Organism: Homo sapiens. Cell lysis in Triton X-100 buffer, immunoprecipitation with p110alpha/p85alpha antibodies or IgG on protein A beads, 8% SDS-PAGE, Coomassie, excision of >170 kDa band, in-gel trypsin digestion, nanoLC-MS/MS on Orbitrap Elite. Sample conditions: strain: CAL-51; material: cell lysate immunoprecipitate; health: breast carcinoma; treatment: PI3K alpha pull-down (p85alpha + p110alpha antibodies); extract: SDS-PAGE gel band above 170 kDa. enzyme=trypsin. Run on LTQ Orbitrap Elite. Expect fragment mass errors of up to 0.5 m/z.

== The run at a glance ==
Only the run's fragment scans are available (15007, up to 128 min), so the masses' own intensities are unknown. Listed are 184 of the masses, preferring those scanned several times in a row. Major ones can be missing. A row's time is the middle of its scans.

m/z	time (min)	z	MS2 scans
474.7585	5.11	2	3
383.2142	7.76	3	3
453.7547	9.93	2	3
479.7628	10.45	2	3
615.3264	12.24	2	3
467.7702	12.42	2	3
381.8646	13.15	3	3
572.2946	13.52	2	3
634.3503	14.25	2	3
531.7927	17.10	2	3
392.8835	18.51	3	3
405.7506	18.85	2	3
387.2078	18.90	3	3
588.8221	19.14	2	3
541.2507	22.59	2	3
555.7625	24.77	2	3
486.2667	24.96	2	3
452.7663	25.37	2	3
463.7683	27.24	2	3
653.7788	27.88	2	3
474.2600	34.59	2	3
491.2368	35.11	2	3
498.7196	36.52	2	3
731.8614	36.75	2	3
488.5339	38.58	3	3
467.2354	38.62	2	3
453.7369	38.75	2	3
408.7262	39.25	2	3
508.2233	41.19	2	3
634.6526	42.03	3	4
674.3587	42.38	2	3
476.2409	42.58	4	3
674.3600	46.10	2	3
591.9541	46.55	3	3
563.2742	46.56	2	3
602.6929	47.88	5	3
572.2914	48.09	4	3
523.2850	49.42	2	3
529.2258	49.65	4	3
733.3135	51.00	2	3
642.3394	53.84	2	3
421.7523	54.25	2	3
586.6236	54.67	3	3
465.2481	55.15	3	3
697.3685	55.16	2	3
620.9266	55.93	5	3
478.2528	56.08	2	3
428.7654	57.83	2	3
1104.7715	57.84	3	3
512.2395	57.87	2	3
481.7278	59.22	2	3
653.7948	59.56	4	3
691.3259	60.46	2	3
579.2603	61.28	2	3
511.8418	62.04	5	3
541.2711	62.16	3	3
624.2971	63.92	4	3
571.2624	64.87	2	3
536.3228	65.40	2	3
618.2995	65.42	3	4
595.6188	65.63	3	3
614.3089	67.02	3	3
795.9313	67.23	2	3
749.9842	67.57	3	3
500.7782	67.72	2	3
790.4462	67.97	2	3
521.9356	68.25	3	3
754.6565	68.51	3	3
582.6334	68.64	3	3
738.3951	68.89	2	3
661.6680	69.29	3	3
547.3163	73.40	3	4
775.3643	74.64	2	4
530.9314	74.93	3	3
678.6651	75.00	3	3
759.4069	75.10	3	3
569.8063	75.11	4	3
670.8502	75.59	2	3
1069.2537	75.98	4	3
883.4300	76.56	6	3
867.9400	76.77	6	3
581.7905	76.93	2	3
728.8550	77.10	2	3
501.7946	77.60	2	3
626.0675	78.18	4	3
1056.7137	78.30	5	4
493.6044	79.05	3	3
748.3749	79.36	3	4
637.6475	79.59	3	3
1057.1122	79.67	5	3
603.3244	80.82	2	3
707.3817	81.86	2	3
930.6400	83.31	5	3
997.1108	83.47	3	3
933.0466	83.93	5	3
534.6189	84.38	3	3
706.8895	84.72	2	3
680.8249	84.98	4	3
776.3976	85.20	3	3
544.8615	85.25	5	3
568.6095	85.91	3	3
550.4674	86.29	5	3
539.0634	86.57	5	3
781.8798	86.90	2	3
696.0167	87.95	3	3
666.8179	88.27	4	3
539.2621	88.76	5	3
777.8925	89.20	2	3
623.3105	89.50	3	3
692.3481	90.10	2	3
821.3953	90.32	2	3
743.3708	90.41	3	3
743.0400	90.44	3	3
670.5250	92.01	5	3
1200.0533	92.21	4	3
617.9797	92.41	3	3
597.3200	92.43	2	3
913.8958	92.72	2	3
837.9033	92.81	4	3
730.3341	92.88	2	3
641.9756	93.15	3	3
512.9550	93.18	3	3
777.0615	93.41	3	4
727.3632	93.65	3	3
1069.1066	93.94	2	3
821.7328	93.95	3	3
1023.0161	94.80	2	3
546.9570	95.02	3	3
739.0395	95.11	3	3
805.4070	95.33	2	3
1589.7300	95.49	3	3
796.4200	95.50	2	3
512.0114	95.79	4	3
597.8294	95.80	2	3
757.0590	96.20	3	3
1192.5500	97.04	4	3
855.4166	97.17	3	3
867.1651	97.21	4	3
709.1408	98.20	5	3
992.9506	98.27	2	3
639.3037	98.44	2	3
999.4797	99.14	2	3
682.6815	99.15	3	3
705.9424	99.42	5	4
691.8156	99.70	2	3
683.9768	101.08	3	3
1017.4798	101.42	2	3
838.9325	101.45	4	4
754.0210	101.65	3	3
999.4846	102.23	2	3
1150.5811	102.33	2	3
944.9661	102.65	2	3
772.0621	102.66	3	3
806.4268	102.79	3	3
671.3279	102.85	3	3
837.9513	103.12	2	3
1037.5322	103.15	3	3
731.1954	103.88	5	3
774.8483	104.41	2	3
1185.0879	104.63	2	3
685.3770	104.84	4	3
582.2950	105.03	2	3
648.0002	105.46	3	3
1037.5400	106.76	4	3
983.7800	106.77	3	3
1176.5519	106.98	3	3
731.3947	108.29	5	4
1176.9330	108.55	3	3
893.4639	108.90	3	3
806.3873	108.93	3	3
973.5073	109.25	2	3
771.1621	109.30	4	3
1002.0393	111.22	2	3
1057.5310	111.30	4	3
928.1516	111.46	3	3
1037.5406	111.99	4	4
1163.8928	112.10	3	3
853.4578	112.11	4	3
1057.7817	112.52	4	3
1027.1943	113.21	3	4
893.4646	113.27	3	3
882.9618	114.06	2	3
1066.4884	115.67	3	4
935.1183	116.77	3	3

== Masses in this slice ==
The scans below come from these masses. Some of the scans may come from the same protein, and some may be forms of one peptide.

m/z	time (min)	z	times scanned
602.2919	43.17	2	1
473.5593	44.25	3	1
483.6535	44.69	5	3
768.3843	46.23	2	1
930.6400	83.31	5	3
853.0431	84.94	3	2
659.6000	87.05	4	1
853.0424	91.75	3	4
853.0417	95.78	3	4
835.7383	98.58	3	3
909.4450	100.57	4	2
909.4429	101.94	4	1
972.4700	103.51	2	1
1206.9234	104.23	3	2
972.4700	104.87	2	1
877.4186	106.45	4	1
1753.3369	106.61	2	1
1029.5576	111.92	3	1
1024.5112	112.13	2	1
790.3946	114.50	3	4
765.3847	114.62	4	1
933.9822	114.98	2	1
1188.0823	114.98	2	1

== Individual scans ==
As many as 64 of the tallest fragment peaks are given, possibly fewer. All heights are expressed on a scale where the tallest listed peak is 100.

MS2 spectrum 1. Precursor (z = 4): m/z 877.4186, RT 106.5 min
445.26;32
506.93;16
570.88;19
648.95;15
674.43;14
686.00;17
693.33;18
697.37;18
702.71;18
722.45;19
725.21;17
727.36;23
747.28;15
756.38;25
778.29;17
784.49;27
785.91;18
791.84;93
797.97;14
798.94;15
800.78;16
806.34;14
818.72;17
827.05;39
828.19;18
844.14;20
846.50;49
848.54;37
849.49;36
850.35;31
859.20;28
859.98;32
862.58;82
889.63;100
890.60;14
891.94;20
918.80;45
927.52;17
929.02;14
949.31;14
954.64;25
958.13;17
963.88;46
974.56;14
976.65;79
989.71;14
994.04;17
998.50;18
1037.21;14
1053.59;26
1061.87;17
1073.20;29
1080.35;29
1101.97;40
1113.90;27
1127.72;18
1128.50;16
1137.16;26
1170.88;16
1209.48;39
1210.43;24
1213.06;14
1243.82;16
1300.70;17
Leading candidate: GISEDSHLESLQDVGQSAAPTFM(ox)ISPETVTGTGK at M+1
Assignment confidence: 0.80
Source protein: Microtubule-associated protein 4 (MAP4, P27816), if the peptide is right
Ions assigned: 889.63 [y9+] | 976.65 [y10+] | 827.05 [y16++] | 862.58 [y17++] | 998.50 [y20++] | 648.95 [b12++] | 784.49 [b15++] | 848.54 [b16++] | 891.94 [b17++] | 927.52 [b18++] | 1061.87 [b21++] | 1209.48 [b23++] | 445.26 [y9++ or y5-H2O+] | 890.60 [y9+ M+1]

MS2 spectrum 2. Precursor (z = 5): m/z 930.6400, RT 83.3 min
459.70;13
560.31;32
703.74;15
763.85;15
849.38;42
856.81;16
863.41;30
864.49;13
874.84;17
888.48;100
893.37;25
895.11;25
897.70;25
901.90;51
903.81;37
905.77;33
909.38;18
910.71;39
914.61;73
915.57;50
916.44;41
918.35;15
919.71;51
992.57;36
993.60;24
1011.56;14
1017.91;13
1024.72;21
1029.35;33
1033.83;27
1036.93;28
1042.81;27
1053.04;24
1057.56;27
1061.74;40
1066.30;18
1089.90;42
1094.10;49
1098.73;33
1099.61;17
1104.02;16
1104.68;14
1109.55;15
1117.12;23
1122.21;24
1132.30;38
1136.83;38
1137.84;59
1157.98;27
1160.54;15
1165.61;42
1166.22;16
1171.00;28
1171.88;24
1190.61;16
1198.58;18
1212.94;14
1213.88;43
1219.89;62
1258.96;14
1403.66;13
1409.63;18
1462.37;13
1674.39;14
Leading candidate: no confident match

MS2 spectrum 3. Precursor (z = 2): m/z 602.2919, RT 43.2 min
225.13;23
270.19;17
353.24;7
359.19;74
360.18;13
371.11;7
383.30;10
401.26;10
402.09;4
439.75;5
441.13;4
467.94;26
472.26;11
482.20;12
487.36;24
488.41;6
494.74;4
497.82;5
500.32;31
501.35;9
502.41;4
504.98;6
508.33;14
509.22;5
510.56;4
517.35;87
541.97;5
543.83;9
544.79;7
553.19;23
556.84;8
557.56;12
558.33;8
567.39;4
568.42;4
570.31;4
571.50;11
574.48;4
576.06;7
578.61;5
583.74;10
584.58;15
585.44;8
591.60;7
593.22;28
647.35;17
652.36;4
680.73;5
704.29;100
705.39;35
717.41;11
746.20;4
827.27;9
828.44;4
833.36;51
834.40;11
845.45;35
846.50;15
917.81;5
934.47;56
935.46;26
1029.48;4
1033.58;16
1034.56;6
Leading candidate: VAVTEGC(cam)QPSR
Assignment confidence: 0.99
Source protein: Filamin-B (FLNB, O75369)
Ions assigned: 359.19 [y3+] | 487.36 [y4+] | 647.35 [y5+] | 704.29 [y6+] | 833.36 [y7+] | 934.47 [y8+] | 467.94 [y8++] | 1033.58 [y9+] | 517.35 [y9++] | 270.19 [b3+] | 500.32 [b5+] | 717.41 [b7+] | 845.45 [b8+] | 1029.48 [b10+] | 508.33 [y9-H2O++] | 543.83 [y10-H2O++] | 353.24 [b4-H2O+] | 593.22 [precursor-H2O++] | 360.18 [y3+ M+1] | 488.41 [y4+ M+1] | 501.35 [b5+ M+1] | 705.39 [y6+ M+1] | 834.40 [y7+ M+1] | 846.50 [b8+ M+1] | 935.46 [y8+ M+1] | 1034.56 [y9+ M+1]

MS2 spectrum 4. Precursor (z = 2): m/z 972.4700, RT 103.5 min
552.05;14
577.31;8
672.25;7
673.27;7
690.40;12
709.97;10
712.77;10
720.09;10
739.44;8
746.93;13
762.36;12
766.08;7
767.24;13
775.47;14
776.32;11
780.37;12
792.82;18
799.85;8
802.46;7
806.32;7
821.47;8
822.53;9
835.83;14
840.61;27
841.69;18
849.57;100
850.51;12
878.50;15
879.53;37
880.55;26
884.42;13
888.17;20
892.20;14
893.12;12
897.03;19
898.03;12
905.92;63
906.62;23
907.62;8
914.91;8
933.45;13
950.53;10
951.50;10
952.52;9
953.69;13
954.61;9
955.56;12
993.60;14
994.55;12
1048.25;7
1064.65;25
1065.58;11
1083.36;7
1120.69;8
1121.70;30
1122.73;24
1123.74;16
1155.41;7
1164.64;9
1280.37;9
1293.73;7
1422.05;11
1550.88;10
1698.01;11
Leading candidate: MDFVMKQALGGATKDM(ox)GK
Assignment confidence: 0.99
Source protein: Complexin-2 (CPLX2, Q6PUV4)
Ions assigned: 993.60 [y10+] | 1550.88 [y15+] | 1698.01 [y16+] | 849.57 [y16++] | 1121.70 [b10+] | 577.31 [y5-NH3+] | 933.45 [b8-H2O+] | 880.55 [b7+ or y9+] | 1064.65 [y11+ or b9+] | 1122.73 [b10+ M+1]

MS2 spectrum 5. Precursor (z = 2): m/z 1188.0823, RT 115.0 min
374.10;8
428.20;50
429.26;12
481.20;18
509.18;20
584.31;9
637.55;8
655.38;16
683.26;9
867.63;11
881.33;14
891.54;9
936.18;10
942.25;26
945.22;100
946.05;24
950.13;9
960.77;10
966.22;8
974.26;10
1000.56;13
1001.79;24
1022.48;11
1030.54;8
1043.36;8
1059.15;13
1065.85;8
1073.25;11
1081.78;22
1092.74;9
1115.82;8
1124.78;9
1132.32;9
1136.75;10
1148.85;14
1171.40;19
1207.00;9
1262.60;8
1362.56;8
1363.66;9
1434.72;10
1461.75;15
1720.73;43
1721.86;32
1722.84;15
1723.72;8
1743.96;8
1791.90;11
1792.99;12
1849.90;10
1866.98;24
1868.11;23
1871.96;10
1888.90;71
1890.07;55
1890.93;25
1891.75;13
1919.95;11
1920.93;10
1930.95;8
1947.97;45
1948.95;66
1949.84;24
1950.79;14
Leading candidate: NVC(cam)LPPEMEVALTEDQVPALK plus a sodium ion in place of a proton (+21.982 Da), site not determined
Assignment confidence: 0.90
Source protein: Microtubule-associated protein 4 (MAP4, P27816)
Ions assigned: 428.20 [y4+] | 655.38 [y6+] | 1000.56 [y9+] | 1434.72 [y13+] | 1791.90 [y16+] | 1888.90 [y17+] | 945.22 [y17++] | 1081.78 [y19++] | 374.10 [b3+] | 584.31 [b5+] | 1262.60 [b11+] | 1720.73 [b15+] | 1947.97 [b17+] | 1871.96 [y17-NH3+] | 1930.95 [b17-NH3+] | 429.26 [y4+ M+1] | 1721.86 [b15+ M+1] | 1792.99 [y16+ M+1] | 1890.07 [y17+ M+1] | 1948.95 [b17+ M+1]

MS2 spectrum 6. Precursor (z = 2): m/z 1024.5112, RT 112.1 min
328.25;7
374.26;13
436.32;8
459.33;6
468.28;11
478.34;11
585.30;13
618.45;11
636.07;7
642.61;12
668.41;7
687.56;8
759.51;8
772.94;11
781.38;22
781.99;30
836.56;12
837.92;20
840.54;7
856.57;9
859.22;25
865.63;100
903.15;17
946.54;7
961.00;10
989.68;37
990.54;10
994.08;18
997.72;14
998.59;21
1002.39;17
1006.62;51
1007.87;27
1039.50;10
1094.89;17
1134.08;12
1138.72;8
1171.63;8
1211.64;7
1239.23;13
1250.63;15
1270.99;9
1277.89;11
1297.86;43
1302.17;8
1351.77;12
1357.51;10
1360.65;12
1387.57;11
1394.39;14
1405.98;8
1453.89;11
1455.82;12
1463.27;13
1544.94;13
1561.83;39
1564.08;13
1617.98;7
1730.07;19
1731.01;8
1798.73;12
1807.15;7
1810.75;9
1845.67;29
Leading candidate: IPYLPITNFNQNWQDGK
Assignment confidence: 0.55
Source protein: Filamin-B (FLNB, O75369), if the peptide is right
Ions assigned: 989.68 [y8+] | 1250.63 [y10+] | 1351.77 [y11+] | 1561.83 [y13+] | 374.26 [b3+] | 1730.07 [b14+] | 459.33 [a4+] | 990.54 [y8+ M+1] | 1731.01 [b14+ M+1]

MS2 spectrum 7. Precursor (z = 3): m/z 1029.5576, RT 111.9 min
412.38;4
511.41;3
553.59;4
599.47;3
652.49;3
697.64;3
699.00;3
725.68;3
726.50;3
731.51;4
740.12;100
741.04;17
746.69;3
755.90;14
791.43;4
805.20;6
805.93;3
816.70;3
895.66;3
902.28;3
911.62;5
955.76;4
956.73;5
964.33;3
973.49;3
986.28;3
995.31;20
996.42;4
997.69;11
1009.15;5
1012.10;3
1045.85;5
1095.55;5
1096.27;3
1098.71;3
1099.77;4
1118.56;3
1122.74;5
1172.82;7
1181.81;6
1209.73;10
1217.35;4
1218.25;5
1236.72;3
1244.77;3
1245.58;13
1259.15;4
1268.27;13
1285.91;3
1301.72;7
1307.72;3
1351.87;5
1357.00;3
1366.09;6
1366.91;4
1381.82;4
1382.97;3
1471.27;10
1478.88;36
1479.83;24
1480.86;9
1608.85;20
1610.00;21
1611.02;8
Leading candidate: DGVLTLANNVTPAKDVPPLSETEATPVPIK
Assignment confidence: 0.99
Source protein: Microtubule-associated protein 4 (MAP4, P27816)
Ions assigned: 553.59 [y5+] | 725.68 [y7+] | 955.76 [y9+] | 1381.82 [y13+] | 1478.88 [y14+] | 740.12 [y14++] | 995.31 [y19++] | 1045.85 [y20++] | 1244.77 [y24++] | 1351.87 [y26++] | 599.47 [b6+] | 997.69 [b10+] | 1098.71 [b11+] | 755.90 [b15++] | 1608.85 [b16+] | 805.20 [b16++] | 1181.81 [b23++] | 1217.35 [b24++] | 1471.27 [b29++] | 652.49 [b7-H2O+] | 1382.97 [y13+ M+1] | 1479.83 [y14+ M+1] | 1610.00 [b16+ M+1]

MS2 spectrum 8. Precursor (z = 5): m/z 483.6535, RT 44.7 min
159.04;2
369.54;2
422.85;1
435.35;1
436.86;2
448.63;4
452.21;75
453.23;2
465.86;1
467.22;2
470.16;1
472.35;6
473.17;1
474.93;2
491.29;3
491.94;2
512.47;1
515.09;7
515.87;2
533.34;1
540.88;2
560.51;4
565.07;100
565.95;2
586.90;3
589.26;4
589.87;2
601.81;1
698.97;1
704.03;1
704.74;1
Leading candidate: MNSVVALDLAISKETDAFQPHK
Assignment confidence: 0.60
Source protein: Nidogen-1 (NID1, P14543), if the peptide is right
Ions assigned: none made

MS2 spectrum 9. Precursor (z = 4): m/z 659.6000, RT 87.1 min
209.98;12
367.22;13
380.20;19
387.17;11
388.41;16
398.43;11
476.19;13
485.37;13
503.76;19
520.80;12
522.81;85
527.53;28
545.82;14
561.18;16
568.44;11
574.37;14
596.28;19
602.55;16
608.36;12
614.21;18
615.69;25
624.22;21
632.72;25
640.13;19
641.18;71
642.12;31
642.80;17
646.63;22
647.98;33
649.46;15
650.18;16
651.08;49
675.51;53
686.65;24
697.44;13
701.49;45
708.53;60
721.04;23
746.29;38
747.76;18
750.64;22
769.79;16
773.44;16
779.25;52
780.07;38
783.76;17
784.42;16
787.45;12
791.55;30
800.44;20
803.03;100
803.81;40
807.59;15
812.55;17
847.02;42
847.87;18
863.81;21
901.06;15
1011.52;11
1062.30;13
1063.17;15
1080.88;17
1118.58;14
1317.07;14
Leading candidate: none found

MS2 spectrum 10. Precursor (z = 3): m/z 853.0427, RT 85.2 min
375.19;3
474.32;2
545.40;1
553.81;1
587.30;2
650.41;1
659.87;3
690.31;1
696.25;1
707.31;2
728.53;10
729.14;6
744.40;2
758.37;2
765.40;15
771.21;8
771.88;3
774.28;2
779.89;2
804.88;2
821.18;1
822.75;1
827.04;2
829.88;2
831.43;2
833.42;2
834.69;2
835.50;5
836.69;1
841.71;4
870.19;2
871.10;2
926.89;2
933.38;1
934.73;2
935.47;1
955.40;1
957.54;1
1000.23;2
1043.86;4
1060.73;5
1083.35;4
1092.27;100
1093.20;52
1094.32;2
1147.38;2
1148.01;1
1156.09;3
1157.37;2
Leading candidate: DMQPSMESDM(ox)ALVKDM(ox)ELPTEK
Assignment confidence: 0.75
Other possibilities: DMQPSM(ox)ESDMALVKDM(ox)ELPTEK (0.15)
These differ only in where the modification sits.
Source protein: Microtubule-associated protein 4 (MAP4, P27816)
Ions assigned (best match): 474.32 [y4+] | 659.87 [y11++] | 1000.23 [y17++] | 1043.86 [y18++] | 1092.27 [y19++] | 728.53 [y19+++] | 1156.09 [y20++] | 771.21 [y20+++] | 375.19 [b3+] | 765.40 [y20-H2O+++ or y20-NH3+++]

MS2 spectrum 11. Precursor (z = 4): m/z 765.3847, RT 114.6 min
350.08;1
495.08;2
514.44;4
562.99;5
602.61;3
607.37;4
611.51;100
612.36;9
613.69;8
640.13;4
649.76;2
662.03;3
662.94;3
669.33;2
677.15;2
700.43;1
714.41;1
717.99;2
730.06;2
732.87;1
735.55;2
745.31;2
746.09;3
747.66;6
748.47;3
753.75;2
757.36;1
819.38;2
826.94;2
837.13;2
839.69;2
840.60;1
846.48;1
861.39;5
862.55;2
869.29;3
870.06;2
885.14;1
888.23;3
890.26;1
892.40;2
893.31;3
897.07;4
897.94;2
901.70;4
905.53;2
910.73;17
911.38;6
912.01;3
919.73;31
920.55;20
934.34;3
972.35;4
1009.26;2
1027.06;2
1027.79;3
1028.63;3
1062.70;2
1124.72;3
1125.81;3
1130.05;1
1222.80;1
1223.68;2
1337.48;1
Leading candidate: DM(ox)SPLSETEM(ox)ALGKDVTPPPETEVVLIK
Assignment confidence: 0.90
Source protein: Microtubule-associated protein 4 (MAP4, P27816)
Ions assigned: 514.44 [y9++] | 1124.72 [y10+] | 562.99 [y10++] | 611.51 [y11++] | 662.03 [y12++] | 1027.06 [y19++] | 919.73 [b17++] | 910.73 [b17-H2O++] | 1125.81 [y10+ M+1]

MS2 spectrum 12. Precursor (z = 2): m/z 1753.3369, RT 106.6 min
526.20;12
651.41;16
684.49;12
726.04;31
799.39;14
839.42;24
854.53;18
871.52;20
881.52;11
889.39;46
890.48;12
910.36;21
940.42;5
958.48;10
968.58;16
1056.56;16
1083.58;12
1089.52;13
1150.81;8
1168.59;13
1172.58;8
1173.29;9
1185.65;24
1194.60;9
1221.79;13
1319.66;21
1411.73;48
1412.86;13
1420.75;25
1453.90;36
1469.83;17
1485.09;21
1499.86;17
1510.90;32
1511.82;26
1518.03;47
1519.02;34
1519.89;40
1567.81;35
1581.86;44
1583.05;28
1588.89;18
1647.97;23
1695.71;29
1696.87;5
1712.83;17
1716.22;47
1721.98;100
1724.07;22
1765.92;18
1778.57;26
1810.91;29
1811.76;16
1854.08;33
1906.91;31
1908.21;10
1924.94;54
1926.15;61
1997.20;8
Leading candidate: GISEDSHLESLQDVGQSAAPTFM(ox)ISPETVTGTGK
Assignment confidence: 0.90
Source protein: Microtubule-associated protein 4 (MAP4, P27816)
Ions assigned: 889.39 [y9+] | 1089.52 [y11+] | 1581.86 [y15+] | 1724.07 [y17+] | 1810.91 [y18+] | 839.42 [b8+] | 968.58 [b9+] | 1168.59 [b11+] | 1411.73 [b13+] | 1510.90 [b14+] | 1567.81 [b15+] | 1695.71 [b16+] | 1854.08 [b18+] | 1924.94 [b19+] | 871.52 [y9-H2O+] | 958.48 [y10-H2O+] | 1765.92 [b17-NH3+] | 1906.91 [b19-H2O+] | 940.42 [a9+] | 890.48 [y9+ M+1] | 1412.86 [b13+ M+1] | 1511.82 [b14+ M+1] | 1583.05 [y15+ M+1] | 1696.87 [b16+ M+1] | 1811.76 [y18+ M+1]

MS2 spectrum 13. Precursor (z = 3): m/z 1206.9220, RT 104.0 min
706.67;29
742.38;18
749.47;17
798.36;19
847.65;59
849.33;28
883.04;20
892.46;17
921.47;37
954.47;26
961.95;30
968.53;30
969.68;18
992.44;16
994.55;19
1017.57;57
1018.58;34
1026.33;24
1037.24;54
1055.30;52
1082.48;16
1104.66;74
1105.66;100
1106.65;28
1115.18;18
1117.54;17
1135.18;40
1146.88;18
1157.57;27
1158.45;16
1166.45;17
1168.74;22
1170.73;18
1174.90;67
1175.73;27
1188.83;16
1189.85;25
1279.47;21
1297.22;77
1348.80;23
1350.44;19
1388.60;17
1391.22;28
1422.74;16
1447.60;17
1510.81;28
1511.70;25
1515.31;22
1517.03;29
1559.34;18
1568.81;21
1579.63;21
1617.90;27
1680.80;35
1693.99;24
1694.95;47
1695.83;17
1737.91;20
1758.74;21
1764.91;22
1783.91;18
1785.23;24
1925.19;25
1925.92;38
Leading candidate: GISEDSHLESLQDVGQSAAPTFMISPETVTGTGKK at M+1
Assignment confidence: 0.50
Other possibilities: GISEDSHLESLQ(deam)DVGQSAAPTFMISPETVTGTGKK (0.20); GISEDSHLESLQDVGQ(deam)SAAPTFMISPETVTGTGKK (0.15)
Source protein: Microtubule-associated protein 4 (MAP4, P27816)
Ions assigned (best match): 1017.57 [y10+] | 1104.66 [y11+] | 1348.80 [y13+] | 1693.99 [y16+] | 847.65 [y16++] | 1764.91 [y17+] | 961.95 [y19++] | 1026.33 [y20++] | 1515.31 [y29++] | 1680.80 [y32++] | 968.53 [b9+] | 1168.74 [b11+] | 706.67 [b13++] | 1510.81 [b14+] | 883.04 [y17++ or b17-H2O++] | 969.68 [b9+ M+1] | 1018.58 [y10+ M+1] | 1511.70 [b14+ M+1]

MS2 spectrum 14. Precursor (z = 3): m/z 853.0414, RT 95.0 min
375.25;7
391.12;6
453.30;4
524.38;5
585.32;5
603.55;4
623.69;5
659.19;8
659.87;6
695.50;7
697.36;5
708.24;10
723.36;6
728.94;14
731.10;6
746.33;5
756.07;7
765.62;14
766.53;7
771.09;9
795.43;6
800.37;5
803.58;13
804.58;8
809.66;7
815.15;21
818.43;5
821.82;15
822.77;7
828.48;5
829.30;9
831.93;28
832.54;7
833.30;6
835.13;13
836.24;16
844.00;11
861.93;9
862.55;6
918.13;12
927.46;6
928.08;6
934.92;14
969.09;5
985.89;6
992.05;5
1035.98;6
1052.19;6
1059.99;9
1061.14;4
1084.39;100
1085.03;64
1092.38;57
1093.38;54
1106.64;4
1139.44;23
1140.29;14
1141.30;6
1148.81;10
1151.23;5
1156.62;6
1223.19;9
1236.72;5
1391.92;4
Leading candidate: DM(ox)QPSMESDMALVKDM(ox)ELPTEK
Assignment confidence: 0.70
Other possibilities: DMQPSM(ox)ESDMALVKDM(ox)ELPTEK (0.15)
These differ only in where the modification sits.
Source protein: Microtubule-associated protein 4 (MAP4, P27816)
Ions assigned (best match): 1106.64 [y9+] | 659.87 [y11++] | 695.50 [y12++] | 861.93 [y15++] | 992.05 [y17++] | 1084.39 [y19++] | 815.15 [y21+++] | 391.12 [b3+] | 835.13 [b7+] | 985.89 [b17++] | 1139.44 [y20-H2O++ or y20-NH3++]

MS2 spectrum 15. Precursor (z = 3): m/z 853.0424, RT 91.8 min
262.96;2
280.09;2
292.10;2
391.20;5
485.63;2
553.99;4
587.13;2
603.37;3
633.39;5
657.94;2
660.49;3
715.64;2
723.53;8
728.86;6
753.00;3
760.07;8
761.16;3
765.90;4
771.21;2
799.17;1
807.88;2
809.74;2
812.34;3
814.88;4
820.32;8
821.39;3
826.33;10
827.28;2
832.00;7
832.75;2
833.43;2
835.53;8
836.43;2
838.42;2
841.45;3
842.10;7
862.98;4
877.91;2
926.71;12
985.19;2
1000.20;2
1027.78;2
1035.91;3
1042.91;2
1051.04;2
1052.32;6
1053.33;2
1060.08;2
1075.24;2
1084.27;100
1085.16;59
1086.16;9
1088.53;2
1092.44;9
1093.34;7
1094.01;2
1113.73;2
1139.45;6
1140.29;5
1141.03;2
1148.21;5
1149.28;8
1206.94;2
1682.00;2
Leading candidate: DM(ox)QPSMESDMALVKDM(ox)ELPTEK
Assignment confidence: 0.95
Source protein: Microtubule-associated protein 4 (MAP4, P27816)
Ions assigned: 553.99 [y9++] | 603.37 [y10++] | 926.71 [y16++] | 1084.27 [y19++] | 1148.21 [y20++] | 765.90 [y20+++] | 814.88 [y21+++] | 391.20 [b3+] | 835.53 [b7+] | 1075.24 [y19-H2O++] | 836.43 [b7+ M+1]

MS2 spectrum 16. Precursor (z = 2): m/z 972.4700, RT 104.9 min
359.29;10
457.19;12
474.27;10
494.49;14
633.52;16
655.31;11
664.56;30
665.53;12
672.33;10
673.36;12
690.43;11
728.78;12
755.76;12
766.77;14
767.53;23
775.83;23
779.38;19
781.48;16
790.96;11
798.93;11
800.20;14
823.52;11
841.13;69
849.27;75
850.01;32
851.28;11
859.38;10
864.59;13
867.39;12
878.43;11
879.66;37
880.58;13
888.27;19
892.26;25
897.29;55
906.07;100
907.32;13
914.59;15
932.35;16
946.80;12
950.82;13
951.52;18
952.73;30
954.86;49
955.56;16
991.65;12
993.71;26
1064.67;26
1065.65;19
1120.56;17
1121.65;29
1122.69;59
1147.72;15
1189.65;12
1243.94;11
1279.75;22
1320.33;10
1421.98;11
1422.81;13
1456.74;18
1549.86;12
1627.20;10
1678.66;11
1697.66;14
Leading candidate: MDFVMKQALGGATKDM(ox)GK
Assignment confidence: 0.99
Source protein: Complexin-2 (CPLX2, Q6PUV4)
Ions assigned: 823.52 [y8+] | 993.71 [y10+] | 907.32 [y17++] | 951.52 [b8+] | 1121.65 [b10+] | 880.58 [y9+ or b7+] | 1064.67 [y11+ or b9+]

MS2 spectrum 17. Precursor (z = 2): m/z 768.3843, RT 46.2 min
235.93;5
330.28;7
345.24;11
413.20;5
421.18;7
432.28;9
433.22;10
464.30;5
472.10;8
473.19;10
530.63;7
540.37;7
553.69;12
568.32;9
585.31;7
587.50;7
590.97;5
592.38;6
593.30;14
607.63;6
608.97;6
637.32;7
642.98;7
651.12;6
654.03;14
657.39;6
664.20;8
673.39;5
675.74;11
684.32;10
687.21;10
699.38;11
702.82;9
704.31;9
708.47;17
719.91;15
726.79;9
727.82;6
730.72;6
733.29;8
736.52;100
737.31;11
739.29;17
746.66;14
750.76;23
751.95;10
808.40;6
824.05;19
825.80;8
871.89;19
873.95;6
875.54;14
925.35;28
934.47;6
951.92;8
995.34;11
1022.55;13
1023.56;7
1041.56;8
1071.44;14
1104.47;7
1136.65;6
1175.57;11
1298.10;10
Leading candidate: TEVALAKDM(ox)ESPTK
Assignment confidence: 0.90
Source protein: Microtubule-associated protein 4 (MAP4, P27816)
Ions assigned: 345.24 [y3+] | 432.28 [y4+] | 708.47 [y6+] | 1022.55 [y9+] | 330.28 [b3+] | 585.31 [b6+] | 1104.47 [b10+] | 934.47 [y8-NH3+] | 568.32 [y10++ or b6-NH3+] | 1023.56 [y9+ M+1]

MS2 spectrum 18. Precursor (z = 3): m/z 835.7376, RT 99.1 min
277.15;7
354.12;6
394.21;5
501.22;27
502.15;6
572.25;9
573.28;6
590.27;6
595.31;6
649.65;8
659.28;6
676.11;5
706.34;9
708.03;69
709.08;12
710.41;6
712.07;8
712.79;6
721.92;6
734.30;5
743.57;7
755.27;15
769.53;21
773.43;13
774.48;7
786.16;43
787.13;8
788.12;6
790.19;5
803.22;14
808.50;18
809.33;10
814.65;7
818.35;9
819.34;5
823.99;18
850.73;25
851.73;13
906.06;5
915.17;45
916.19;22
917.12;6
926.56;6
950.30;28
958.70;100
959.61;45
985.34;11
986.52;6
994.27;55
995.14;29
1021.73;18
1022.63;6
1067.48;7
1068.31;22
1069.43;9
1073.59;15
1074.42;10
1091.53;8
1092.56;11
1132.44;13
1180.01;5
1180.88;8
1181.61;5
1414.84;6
Leading candidate: EIEM(ox)ASEERPPAQALEIM(ox)MGLK
Assignment confidence: 0.55
Other possibilities: EIEM(ox)ASEERPPAQALEIMM(ox)GLK (0.45)
These differ only in where the modification sits.
Source protein: Microtubule-associated protein 4 (MAP4, P27816)
Ions assigned (best match): 950.30 [y8+] | 786.16 [y14++] | 850.73 [y15++] | 915.17 [y16++] | 958.70 [y17++] | 994.27 [y18++] | 1067.48 [y19++] | 712.07 [y19+++] | 755.27 [y20+++] | 590.27 [b5+] | 1091.53 [b9+] | 354.12 [b3-H2O+] | 708.03 [y6+ or y13++] | 985.34 [y18-NH3++ or y18-H2O++] | 1132.44 [y10-NH3+ or y20++]

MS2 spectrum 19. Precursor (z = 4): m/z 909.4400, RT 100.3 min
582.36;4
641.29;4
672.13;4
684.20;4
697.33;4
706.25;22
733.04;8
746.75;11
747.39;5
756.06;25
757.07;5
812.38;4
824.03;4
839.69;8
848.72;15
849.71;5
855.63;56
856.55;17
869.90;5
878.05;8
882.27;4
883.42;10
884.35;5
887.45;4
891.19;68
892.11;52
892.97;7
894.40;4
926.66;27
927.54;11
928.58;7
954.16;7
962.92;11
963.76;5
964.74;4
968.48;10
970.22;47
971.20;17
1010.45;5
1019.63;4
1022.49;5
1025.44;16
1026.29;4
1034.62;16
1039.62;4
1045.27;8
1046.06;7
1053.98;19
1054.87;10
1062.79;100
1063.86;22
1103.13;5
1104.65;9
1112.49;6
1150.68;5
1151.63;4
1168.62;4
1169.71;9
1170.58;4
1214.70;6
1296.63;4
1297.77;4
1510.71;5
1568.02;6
Compared with scan 12, the neutral mass is about 129.07 Da heavier. Recurring here: that scan's b9+, b11+ and b14+.
Leading candidate: GISEDSHLESLQDVGQ(deam)SAAPTFM(ox)ISPETVTGTGKK
Assignment confidence: 0.50
Other possibilities: GISEDSHLESLQDVGQSAAPTFM(ox)ISPETVTGTGKK at M+1 (0.10)
The 1 Da shift has two readings: isotope or deamidation.
Source protein: Microtubule-associated protein 4 (MAP4, P27816), if the peptide is right
Ions assigned (best match): 1104.65 [y11+] | 855.63 [y16++] | 891.19 [y17++] | 926.66 [y18++] | 970.22 [y19++] | 1034.62 [y20++] | 1112.49 [y22++] | 968.48 [b9+] | 1168.62 [b11+] | 1296.63 [b12+] | 706.25 [b13++] | 1510.71 [b14+] | 756.06 [b14++] | 848.72 [b16++] | 1025.44 [y20-H2O++] | 883.42 [b17-H2O++] | 1062.79 [b21++ or y21++] | 1297.77 [b12+ M+1]

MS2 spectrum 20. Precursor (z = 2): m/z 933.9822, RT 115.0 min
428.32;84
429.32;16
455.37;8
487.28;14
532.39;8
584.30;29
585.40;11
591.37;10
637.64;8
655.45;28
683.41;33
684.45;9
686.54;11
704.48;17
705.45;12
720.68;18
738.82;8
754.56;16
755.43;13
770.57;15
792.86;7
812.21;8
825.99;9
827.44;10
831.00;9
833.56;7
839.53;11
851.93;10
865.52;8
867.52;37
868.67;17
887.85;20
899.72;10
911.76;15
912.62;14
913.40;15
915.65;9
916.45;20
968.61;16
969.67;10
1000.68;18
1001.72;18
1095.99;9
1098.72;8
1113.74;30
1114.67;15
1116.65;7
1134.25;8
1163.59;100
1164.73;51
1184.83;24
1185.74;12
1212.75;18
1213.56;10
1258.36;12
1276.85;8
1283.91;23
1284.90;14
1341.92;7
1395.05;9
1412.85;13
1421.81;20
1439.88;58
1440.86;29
Against scan 5, this peptide measures about 508.20 Da lighter. The peaks in common include that scan's y4+ and y9+. Shifted by that mass: scan 5's b11+ to 754.56 (b7+ here), b15+ to 1212.75 (b11+ here), b17+ to 1439.88 (b13+ here), y16+ to 1283.91 (y12+ here).
Leading candidate: PPEMEVALTEDQVPALK
Assignment confidence: 0.99
Source protein: Microtubule-associated protein 4 (MAP4, P27816)
Ions assigned: 428.32 [y4+] | 770.57 [y7+] | 899.72 [y8+] | 1000.68 [y9+] | 1113.74 [y10+] | 1184.83 [y11+] | 1283.91 [y12+] | 1412.85 [y13+] | 455.37 [b4+] | 584.30 [b5+] | 683.41 [b6+] | 754.56 [b7+] | 867.52 [b8+] | 968.61 [b9+] | 1212.75 [b11+] | 1439.88 [b13+] | 1421.81 [b13-H2O+] | 655.45 [y6+ or a6+] | 429.32 [y4+ M+1] | 585.40 [b5+ M+1] | 684.45 [b6+ M+1] | 868.67 [b8+ M+1] | 969.67 [b9+ M+1] | 1114.67 [y10+ M+1] | 1185.74 [y11+ M+1] | 1213.56 [b11+ M+1] | 1284.90 [y12+ M+1] | 1440.86 [b13+ M+1]

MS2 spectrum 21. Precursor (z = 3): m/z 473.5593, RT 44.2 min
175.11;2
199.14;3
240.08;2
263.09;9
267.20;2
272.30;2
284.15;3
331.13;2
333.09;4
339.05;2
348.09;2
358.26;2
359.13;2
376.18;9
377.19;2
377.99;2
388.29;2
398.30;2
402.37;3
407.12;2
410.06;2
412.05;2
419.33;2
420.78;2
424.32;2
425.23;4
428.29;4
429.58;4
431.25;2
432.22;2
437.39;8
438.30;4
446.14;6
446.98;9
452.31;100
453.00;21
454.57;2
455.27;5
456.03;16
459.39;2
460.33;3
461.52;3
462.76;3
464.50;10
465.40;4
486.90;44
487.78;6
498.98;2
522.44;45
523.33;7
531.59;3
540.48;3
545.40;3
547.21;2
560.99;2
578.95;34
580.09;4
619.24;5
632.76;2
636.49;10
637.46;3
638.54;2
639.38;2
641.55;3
Leading candidate: M(ox)DLAPSKDM(ox)GPPK
Assignment confidence: 0.99
Source protein: Microtubule-associated protein 4 (MAP4, P27816)
Ions assigned: 545.40 [y5+] | 486.90 [y9++] | 522.44 [y10++] | 578.95 [y11++] | 636.49 [y12++] | 263.09 [b2+] | 376.18 [b3+] | 446.98 [b4+] | 377.19 [b3+ M+1]

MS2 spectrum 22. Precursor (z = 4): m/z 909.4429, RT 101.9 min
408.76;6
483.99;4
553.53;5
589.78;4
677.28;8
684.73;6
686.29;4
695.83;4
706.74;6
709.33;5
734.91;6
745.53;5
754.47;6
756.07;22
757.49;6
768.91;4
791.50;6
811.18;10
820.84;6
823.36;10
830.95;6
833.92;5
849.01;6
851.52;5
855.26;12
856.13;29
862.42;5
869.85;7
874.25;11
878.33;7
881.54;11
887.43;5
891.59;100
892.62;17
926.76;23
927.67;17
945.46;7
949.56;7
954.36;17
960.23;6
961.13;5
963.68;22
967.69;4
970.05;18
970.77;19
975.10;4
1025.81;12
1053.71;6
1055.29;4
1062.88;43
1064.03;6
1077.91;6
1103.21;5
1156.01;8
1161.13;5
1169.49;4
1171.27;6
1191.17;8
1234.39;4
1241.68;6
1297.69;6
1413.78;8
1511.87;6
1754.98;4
Leading candidate: GISEDSHLESLQ(deam)DVGQSAAPTFM(ox)ISPETVTGTGKK
Assignment confidence: 0.55
Other possibilities: GISEDSHLESLQDVGQ(deam)SAAPTFM(ox)ISPETVTGTGKK (0.15); GISEDSHLESLQDVGQSAAPTFM(ox)ISPETVTGTGKK at M+1 (0.10)
Source protein: Microtubule-associated protein 4 (MAP4, P27816), if the peptide is right
Ions assigned (best match): 791.50 [y8+] | 926.76 [y18++] | 970.05 [y19++] | 1169.49 [y23++] | 1234.39 [y24++] | 823.36 [y24+++] | 1156.01 [y33+++] | 1055.29 [b10+] | 1297.69 [b12+] | 849.01 [b16++] | 963.68 [b19++] | 954.36 [b19-H2O++] | 1413.78 [b27-H2O++] | 1062.88 [y21++ or b21++]

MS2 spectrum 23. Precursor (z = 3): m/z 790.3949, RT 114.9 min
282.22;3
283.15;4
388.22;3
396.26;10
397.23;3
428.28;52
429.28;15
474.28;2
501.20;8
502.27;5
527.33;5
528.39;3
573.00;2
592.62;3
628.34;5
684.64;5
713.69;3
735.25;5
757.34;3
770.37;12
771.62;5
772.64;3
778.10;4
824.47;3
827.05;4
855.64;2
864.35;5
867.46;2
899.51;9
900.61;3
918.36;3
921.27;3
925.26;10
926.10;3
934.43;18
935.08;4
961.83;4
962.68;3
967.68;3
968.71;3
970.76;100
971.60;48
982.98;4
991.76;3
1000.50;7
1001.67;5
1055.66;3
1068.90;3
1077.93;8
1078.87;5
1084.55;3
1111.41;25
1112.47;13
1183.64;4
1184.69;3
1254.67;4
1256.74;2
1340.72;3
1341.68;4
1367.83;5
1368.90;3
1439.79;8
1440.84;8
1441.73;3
Against scan 20, this peptide measures about 502.21 Da heavier. Shared peaks include that scan's y4+, y7+, y8+ and y9+.
Leading candidate: NVC(cam)LPPEM(ox)EVALTEDQVPALK
Assignment confidence: 0.90
Source protein: Microtubule-associated protein 4 (MAP4, P27816)
Ions assigned: 428.28 [y4+] | 527.33 [y5+] | 770.37 [y7+] | 899.51 [y8+] | 1000.50 [y9+] | 501.20 [y9++] | 1055.66 [b19++] | 429.28 [y4+ M+1] | 900.61 [y8+ M+1] | 1001.67 [y9+ M+1]

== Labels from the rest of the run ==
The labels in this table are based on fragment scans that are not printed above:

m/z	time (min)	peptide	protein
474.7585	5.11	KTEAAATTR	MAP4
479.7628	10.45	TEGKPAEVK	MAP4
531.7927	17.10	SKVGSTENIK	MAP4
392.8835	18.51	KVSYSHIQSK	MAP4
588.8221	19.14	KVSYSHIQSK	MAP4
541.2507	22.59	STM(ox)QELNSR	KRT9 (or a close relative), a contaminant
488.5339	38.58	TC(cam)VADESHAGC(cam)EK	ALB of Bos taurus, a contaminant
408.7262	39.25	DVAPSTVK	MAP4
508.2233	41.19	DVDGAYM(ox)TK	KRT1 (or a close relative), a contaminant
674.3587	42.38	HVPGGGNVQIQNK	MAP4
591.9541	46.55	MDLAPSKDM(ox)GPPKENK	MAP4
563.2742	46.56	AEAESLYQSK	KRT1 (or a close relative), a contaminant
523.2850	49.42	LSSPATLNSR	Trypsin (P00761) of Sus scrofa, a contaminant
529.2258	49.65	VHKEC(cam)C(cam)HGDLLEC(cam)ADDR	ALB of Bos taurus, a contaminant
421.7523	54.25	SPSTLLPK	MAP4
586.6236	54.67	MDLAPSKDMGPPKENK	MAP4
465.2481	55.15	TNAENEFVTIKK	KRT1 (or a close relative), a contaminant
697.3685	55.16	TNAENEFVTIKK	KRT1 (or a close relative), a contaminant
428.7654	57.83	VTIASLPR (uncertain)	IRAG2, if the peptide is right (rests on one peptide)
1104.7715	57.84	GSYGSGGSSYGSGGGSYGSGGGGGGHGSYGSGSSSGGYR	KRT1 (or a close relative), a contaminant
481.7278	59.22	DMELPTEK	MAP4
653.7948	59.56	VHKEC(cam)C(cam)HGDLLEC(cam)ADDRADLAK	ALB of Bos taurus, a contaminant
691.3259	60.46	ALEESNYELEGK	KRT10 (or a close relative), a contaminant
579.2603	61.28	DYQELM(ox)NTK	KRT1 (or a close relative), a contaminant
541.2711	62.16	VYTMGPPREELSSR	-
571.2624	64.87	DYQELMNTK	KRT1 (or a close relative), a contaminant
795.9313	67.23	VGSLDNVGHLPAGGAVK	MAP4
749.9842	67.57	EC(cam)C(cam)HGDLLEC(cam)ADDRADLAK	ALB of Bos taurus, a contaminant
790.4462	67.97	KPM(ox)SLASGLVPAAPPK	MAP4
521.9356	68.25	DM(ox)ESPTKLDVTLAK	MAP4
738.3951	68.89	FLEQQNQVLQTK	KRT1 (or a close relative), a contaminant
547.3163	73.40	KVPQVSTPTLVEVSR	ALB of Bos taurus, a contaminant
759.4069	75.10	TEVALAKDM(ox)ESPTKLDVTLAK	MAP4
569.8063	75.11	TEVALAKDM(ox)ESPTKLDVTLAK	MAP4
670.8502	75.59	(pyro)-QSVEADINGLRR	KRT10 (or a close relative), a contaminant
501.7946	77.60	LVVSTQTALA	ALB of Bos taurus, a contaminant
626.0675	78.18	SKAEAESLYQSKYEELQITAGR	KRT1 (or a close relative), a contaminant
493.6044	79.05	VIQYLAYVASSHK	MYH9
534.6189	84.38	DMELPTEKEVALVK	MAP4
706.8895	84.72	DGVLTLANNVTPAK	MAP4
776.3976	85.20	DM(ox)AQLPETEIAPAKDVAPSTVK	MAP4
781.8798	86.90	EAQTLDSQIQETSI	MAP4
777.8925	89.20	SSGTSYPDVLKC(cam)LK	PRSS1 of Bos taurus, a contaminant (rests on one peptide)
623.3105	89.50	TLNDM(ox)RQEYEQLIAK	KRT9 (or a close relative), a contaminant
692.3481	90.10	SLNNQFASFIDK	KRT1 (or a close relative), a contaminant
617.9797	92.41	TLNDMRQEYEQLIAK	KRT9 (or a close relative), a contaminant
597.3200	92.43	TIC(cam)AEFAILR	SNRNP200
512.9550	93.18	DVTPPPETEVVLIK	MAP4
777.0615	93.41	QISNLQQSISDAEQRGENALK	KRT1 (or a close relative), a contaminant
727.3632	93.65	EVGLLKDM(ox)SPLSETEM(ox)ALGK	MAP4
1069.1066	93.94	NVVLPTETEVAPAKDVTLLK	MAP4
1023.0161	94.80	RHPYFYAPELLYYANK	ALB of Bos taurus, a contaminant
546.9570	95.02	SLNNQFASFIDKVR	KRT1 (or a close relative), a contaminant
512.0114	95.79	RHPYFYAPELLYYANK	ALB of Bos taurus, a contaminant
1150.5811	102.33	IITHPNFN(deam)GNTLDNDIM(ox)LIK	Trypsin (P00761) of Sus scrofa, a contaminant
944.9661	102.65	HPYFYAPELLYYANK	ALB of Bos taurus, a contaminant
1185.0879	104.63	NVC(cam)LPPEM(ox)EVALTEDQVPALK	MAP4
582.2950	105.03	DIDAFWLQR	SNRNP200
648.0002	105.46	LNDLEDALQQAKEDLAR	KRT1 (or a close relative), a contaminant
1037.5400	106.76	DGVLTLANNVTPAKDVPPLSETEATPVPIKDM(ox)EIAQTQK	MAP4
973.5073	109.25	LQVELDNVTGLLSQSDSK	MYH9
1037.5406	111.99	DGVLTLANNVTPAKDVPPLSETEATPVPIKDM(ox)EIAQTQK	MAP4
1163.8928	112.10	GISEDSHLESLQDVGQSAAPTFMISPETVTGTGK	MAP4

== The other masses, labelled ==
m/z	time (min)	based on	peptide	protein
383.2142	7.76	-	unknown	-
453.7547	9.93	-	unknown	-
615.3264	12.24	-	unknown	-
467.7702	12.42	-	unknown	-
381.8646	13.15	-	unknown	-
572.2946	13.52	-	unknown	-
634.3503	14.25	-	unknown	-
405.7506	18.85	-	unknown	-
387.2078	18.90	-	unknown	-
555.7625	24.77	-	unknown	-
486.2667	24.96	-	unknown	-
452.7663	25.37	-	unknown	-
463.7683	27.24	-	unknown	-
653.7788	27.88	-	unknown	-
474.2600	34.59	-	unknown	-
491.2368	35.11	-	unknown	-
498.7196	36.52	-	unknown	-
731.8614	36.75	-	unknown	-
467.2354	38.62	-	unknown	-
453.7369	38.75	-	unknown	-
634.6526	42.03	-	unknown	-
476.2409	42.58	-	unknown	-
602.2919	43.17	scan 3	VAVTEGC(cam)QPSR	FLNB
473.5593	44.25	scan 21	M(ox)DLAPSKDM(ox)GPPK	MAP4
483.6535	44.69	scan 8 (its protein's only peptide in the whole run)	MNSVVALDLAISKETDAFQPHK (uncertain)	NID1, if the peptide is right (rests on one peptide)
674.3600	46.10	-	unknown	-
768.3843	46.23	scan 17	TEVALAKDM(ox)ESPTK	MAP4
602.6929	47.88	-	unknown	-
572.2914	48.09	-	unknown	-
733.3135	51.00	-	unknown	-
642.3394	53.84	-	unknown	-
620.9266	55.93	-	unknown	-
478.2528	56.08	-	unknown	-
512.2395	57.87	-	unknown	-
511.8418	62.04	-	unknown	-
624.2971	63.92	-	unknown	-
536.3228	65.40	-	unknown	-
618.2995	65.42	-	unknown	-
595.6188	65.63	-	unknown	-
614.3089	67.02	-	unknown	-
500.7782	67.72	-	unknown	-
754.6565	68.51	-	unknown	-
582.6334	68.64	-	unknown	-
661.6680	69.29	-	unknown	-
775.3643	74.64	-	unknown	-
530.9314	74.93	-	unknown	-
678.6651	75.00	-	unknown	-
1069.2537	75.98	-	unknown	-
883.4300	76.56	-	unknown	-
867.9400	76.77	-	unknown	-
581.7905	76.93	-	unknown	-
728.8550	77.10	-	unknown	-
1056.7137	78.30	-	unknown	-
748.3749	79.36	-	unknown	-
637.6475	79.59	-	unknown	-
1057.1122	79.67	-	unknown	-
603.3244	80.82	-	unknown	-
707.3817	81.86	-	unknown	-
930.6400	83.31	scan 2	unknown	-
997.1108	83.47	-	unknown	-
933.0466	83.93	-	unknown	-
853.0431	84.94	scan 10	DMQPSMESDM(ox)ALVKDM(ox)ELPTEK (site uncertain)	MAP4
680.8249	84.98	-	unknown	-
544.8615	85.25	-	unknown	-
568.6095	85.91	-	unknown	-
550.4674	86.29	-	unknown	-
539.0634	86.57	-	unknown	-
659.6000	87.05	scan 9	unknown	-
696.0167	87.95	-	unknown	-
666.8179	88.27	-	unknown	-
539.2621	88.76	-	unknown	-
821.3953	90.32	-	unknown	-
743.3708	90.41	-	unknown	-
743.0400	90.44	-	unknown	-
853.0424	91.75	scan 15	DM(ox)QPSMESDMALVKDM(ox)ELPTEK	MAP4
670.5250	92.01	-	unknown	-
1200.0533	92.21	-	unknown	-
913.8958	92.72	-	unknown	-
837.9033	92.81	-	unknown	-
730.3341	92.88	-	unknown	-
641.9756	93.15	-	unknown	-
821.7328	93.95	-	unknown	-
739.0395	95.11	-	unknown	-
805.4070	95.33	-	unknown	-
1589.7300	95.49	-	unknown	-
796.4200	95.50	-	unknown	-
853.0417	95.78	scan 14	DM(ox)QPSMESDMALVKDM(ox)ELPTEK (site uncertain)	MAP4
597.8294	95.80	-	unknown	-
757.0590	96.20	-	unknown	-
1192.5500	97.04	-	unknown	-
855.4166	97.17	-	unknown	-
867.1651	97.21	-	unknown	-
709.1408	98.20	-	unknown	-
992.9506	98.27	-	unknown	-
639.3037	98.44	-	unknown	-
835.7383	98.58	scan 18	EIEM(ox)ASEERPPAQALEIM(ox)MGLK (site uncertain)	MAP4
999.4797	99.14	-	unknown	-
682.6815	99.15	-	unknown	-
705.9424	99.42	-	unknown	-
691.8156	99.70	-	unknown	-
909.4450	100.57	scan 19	GISEDSHLESLQDVGQ(deam)SAAPTFM(ox)ISPETVTGTGKK (uncertain)	MAP4, if the peptide is right
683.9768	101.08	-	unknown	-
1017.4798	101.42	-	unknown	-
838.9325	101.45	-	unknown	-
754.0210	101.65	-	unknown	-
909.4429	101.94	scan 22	GISEDSHLESLQ(deam)DVGQSAAPTFM(ox)ISPETVTGTGKK (uncertain)	MAP4, if the peptide is right
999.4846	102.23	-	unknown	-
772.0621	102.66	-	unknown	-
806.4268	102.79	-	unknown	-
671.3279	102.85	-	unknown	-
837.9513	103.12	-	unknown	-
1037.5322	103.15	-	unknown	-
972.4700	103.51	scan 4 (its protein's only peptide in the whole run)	MDFVMKQALGGATKDM(ox)GK	CPLX2 (rests on one peptide)
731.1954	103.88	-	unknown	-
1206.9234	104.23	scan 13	GISEDSHLESLQDVGQSAAPTFMISPETVTGTGKK at M+1 (modification uncertain)	MAP4
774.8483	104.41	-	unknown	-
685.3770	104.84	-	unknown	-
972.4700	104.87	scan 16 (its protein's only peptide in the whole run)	MDFVMKQALGGATKDM(ox)GK	CPLX2 (rests on one peptide)
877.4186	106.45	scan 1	GISEDSHLESLQDVGQSAAPTFM(ox)ISPETVTGTGK at M+1 (uncertain)	MAP4, if the peptide is right
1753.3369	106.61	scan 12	GISEDSHLESLQDVGQSAAPTFM(ox)ISPETVTGTGK	MAP4
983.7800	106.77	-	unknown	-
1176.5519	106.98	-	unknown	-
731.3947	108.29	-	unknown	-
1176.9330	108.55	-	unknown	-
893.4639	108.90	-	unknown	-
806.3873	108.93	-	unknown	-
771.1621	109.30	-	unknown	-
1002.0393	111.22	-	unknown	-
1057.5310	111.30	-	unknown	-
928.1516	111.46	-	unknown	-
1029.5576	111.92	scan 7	DGVLTLANNVTPAKDVPPLSETEATPVPIK	MAP4
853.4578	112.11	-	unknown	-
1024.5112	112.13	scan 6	IPYLPITNFNQNWQDGK (uncertain)	FLNB, if the peptide is right
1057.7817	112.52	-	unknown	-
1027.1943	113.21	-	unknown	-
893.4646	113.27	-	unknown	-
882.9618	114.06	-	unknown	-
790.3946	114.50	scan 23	NVC(cam)LPPEM(ox)EVALTEDQVPALK	MAP4
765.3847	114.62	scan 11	DM(ox)SPLSETEM(ox)ALGKDVTPPPETEVVLIK	MAP4
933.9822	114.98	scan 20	PPEMEVALTEDQVPALK	MAP4
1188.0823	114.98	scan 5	NVC(cam)LPPEMEVALTEDQVPALK with a sodium ion in place of a proton (+21.982 Da) (unlocalised)	MAP4
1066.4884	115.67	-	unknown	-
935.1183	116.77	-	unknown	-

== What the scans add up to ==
- Scans 5, 7, 10, 11, 12, 13, 14, 15, 17, 18, 20, 21 and 23: 10 peptides of Microtubule-associated protein 4 (MAP4, P27816). These scans cover residues 225-246, 270-283, 291-312, 362-374, 505-553, 561-590 and 600-634 of its 1152 residues. Scans 1, 19 and 22 may belong here too.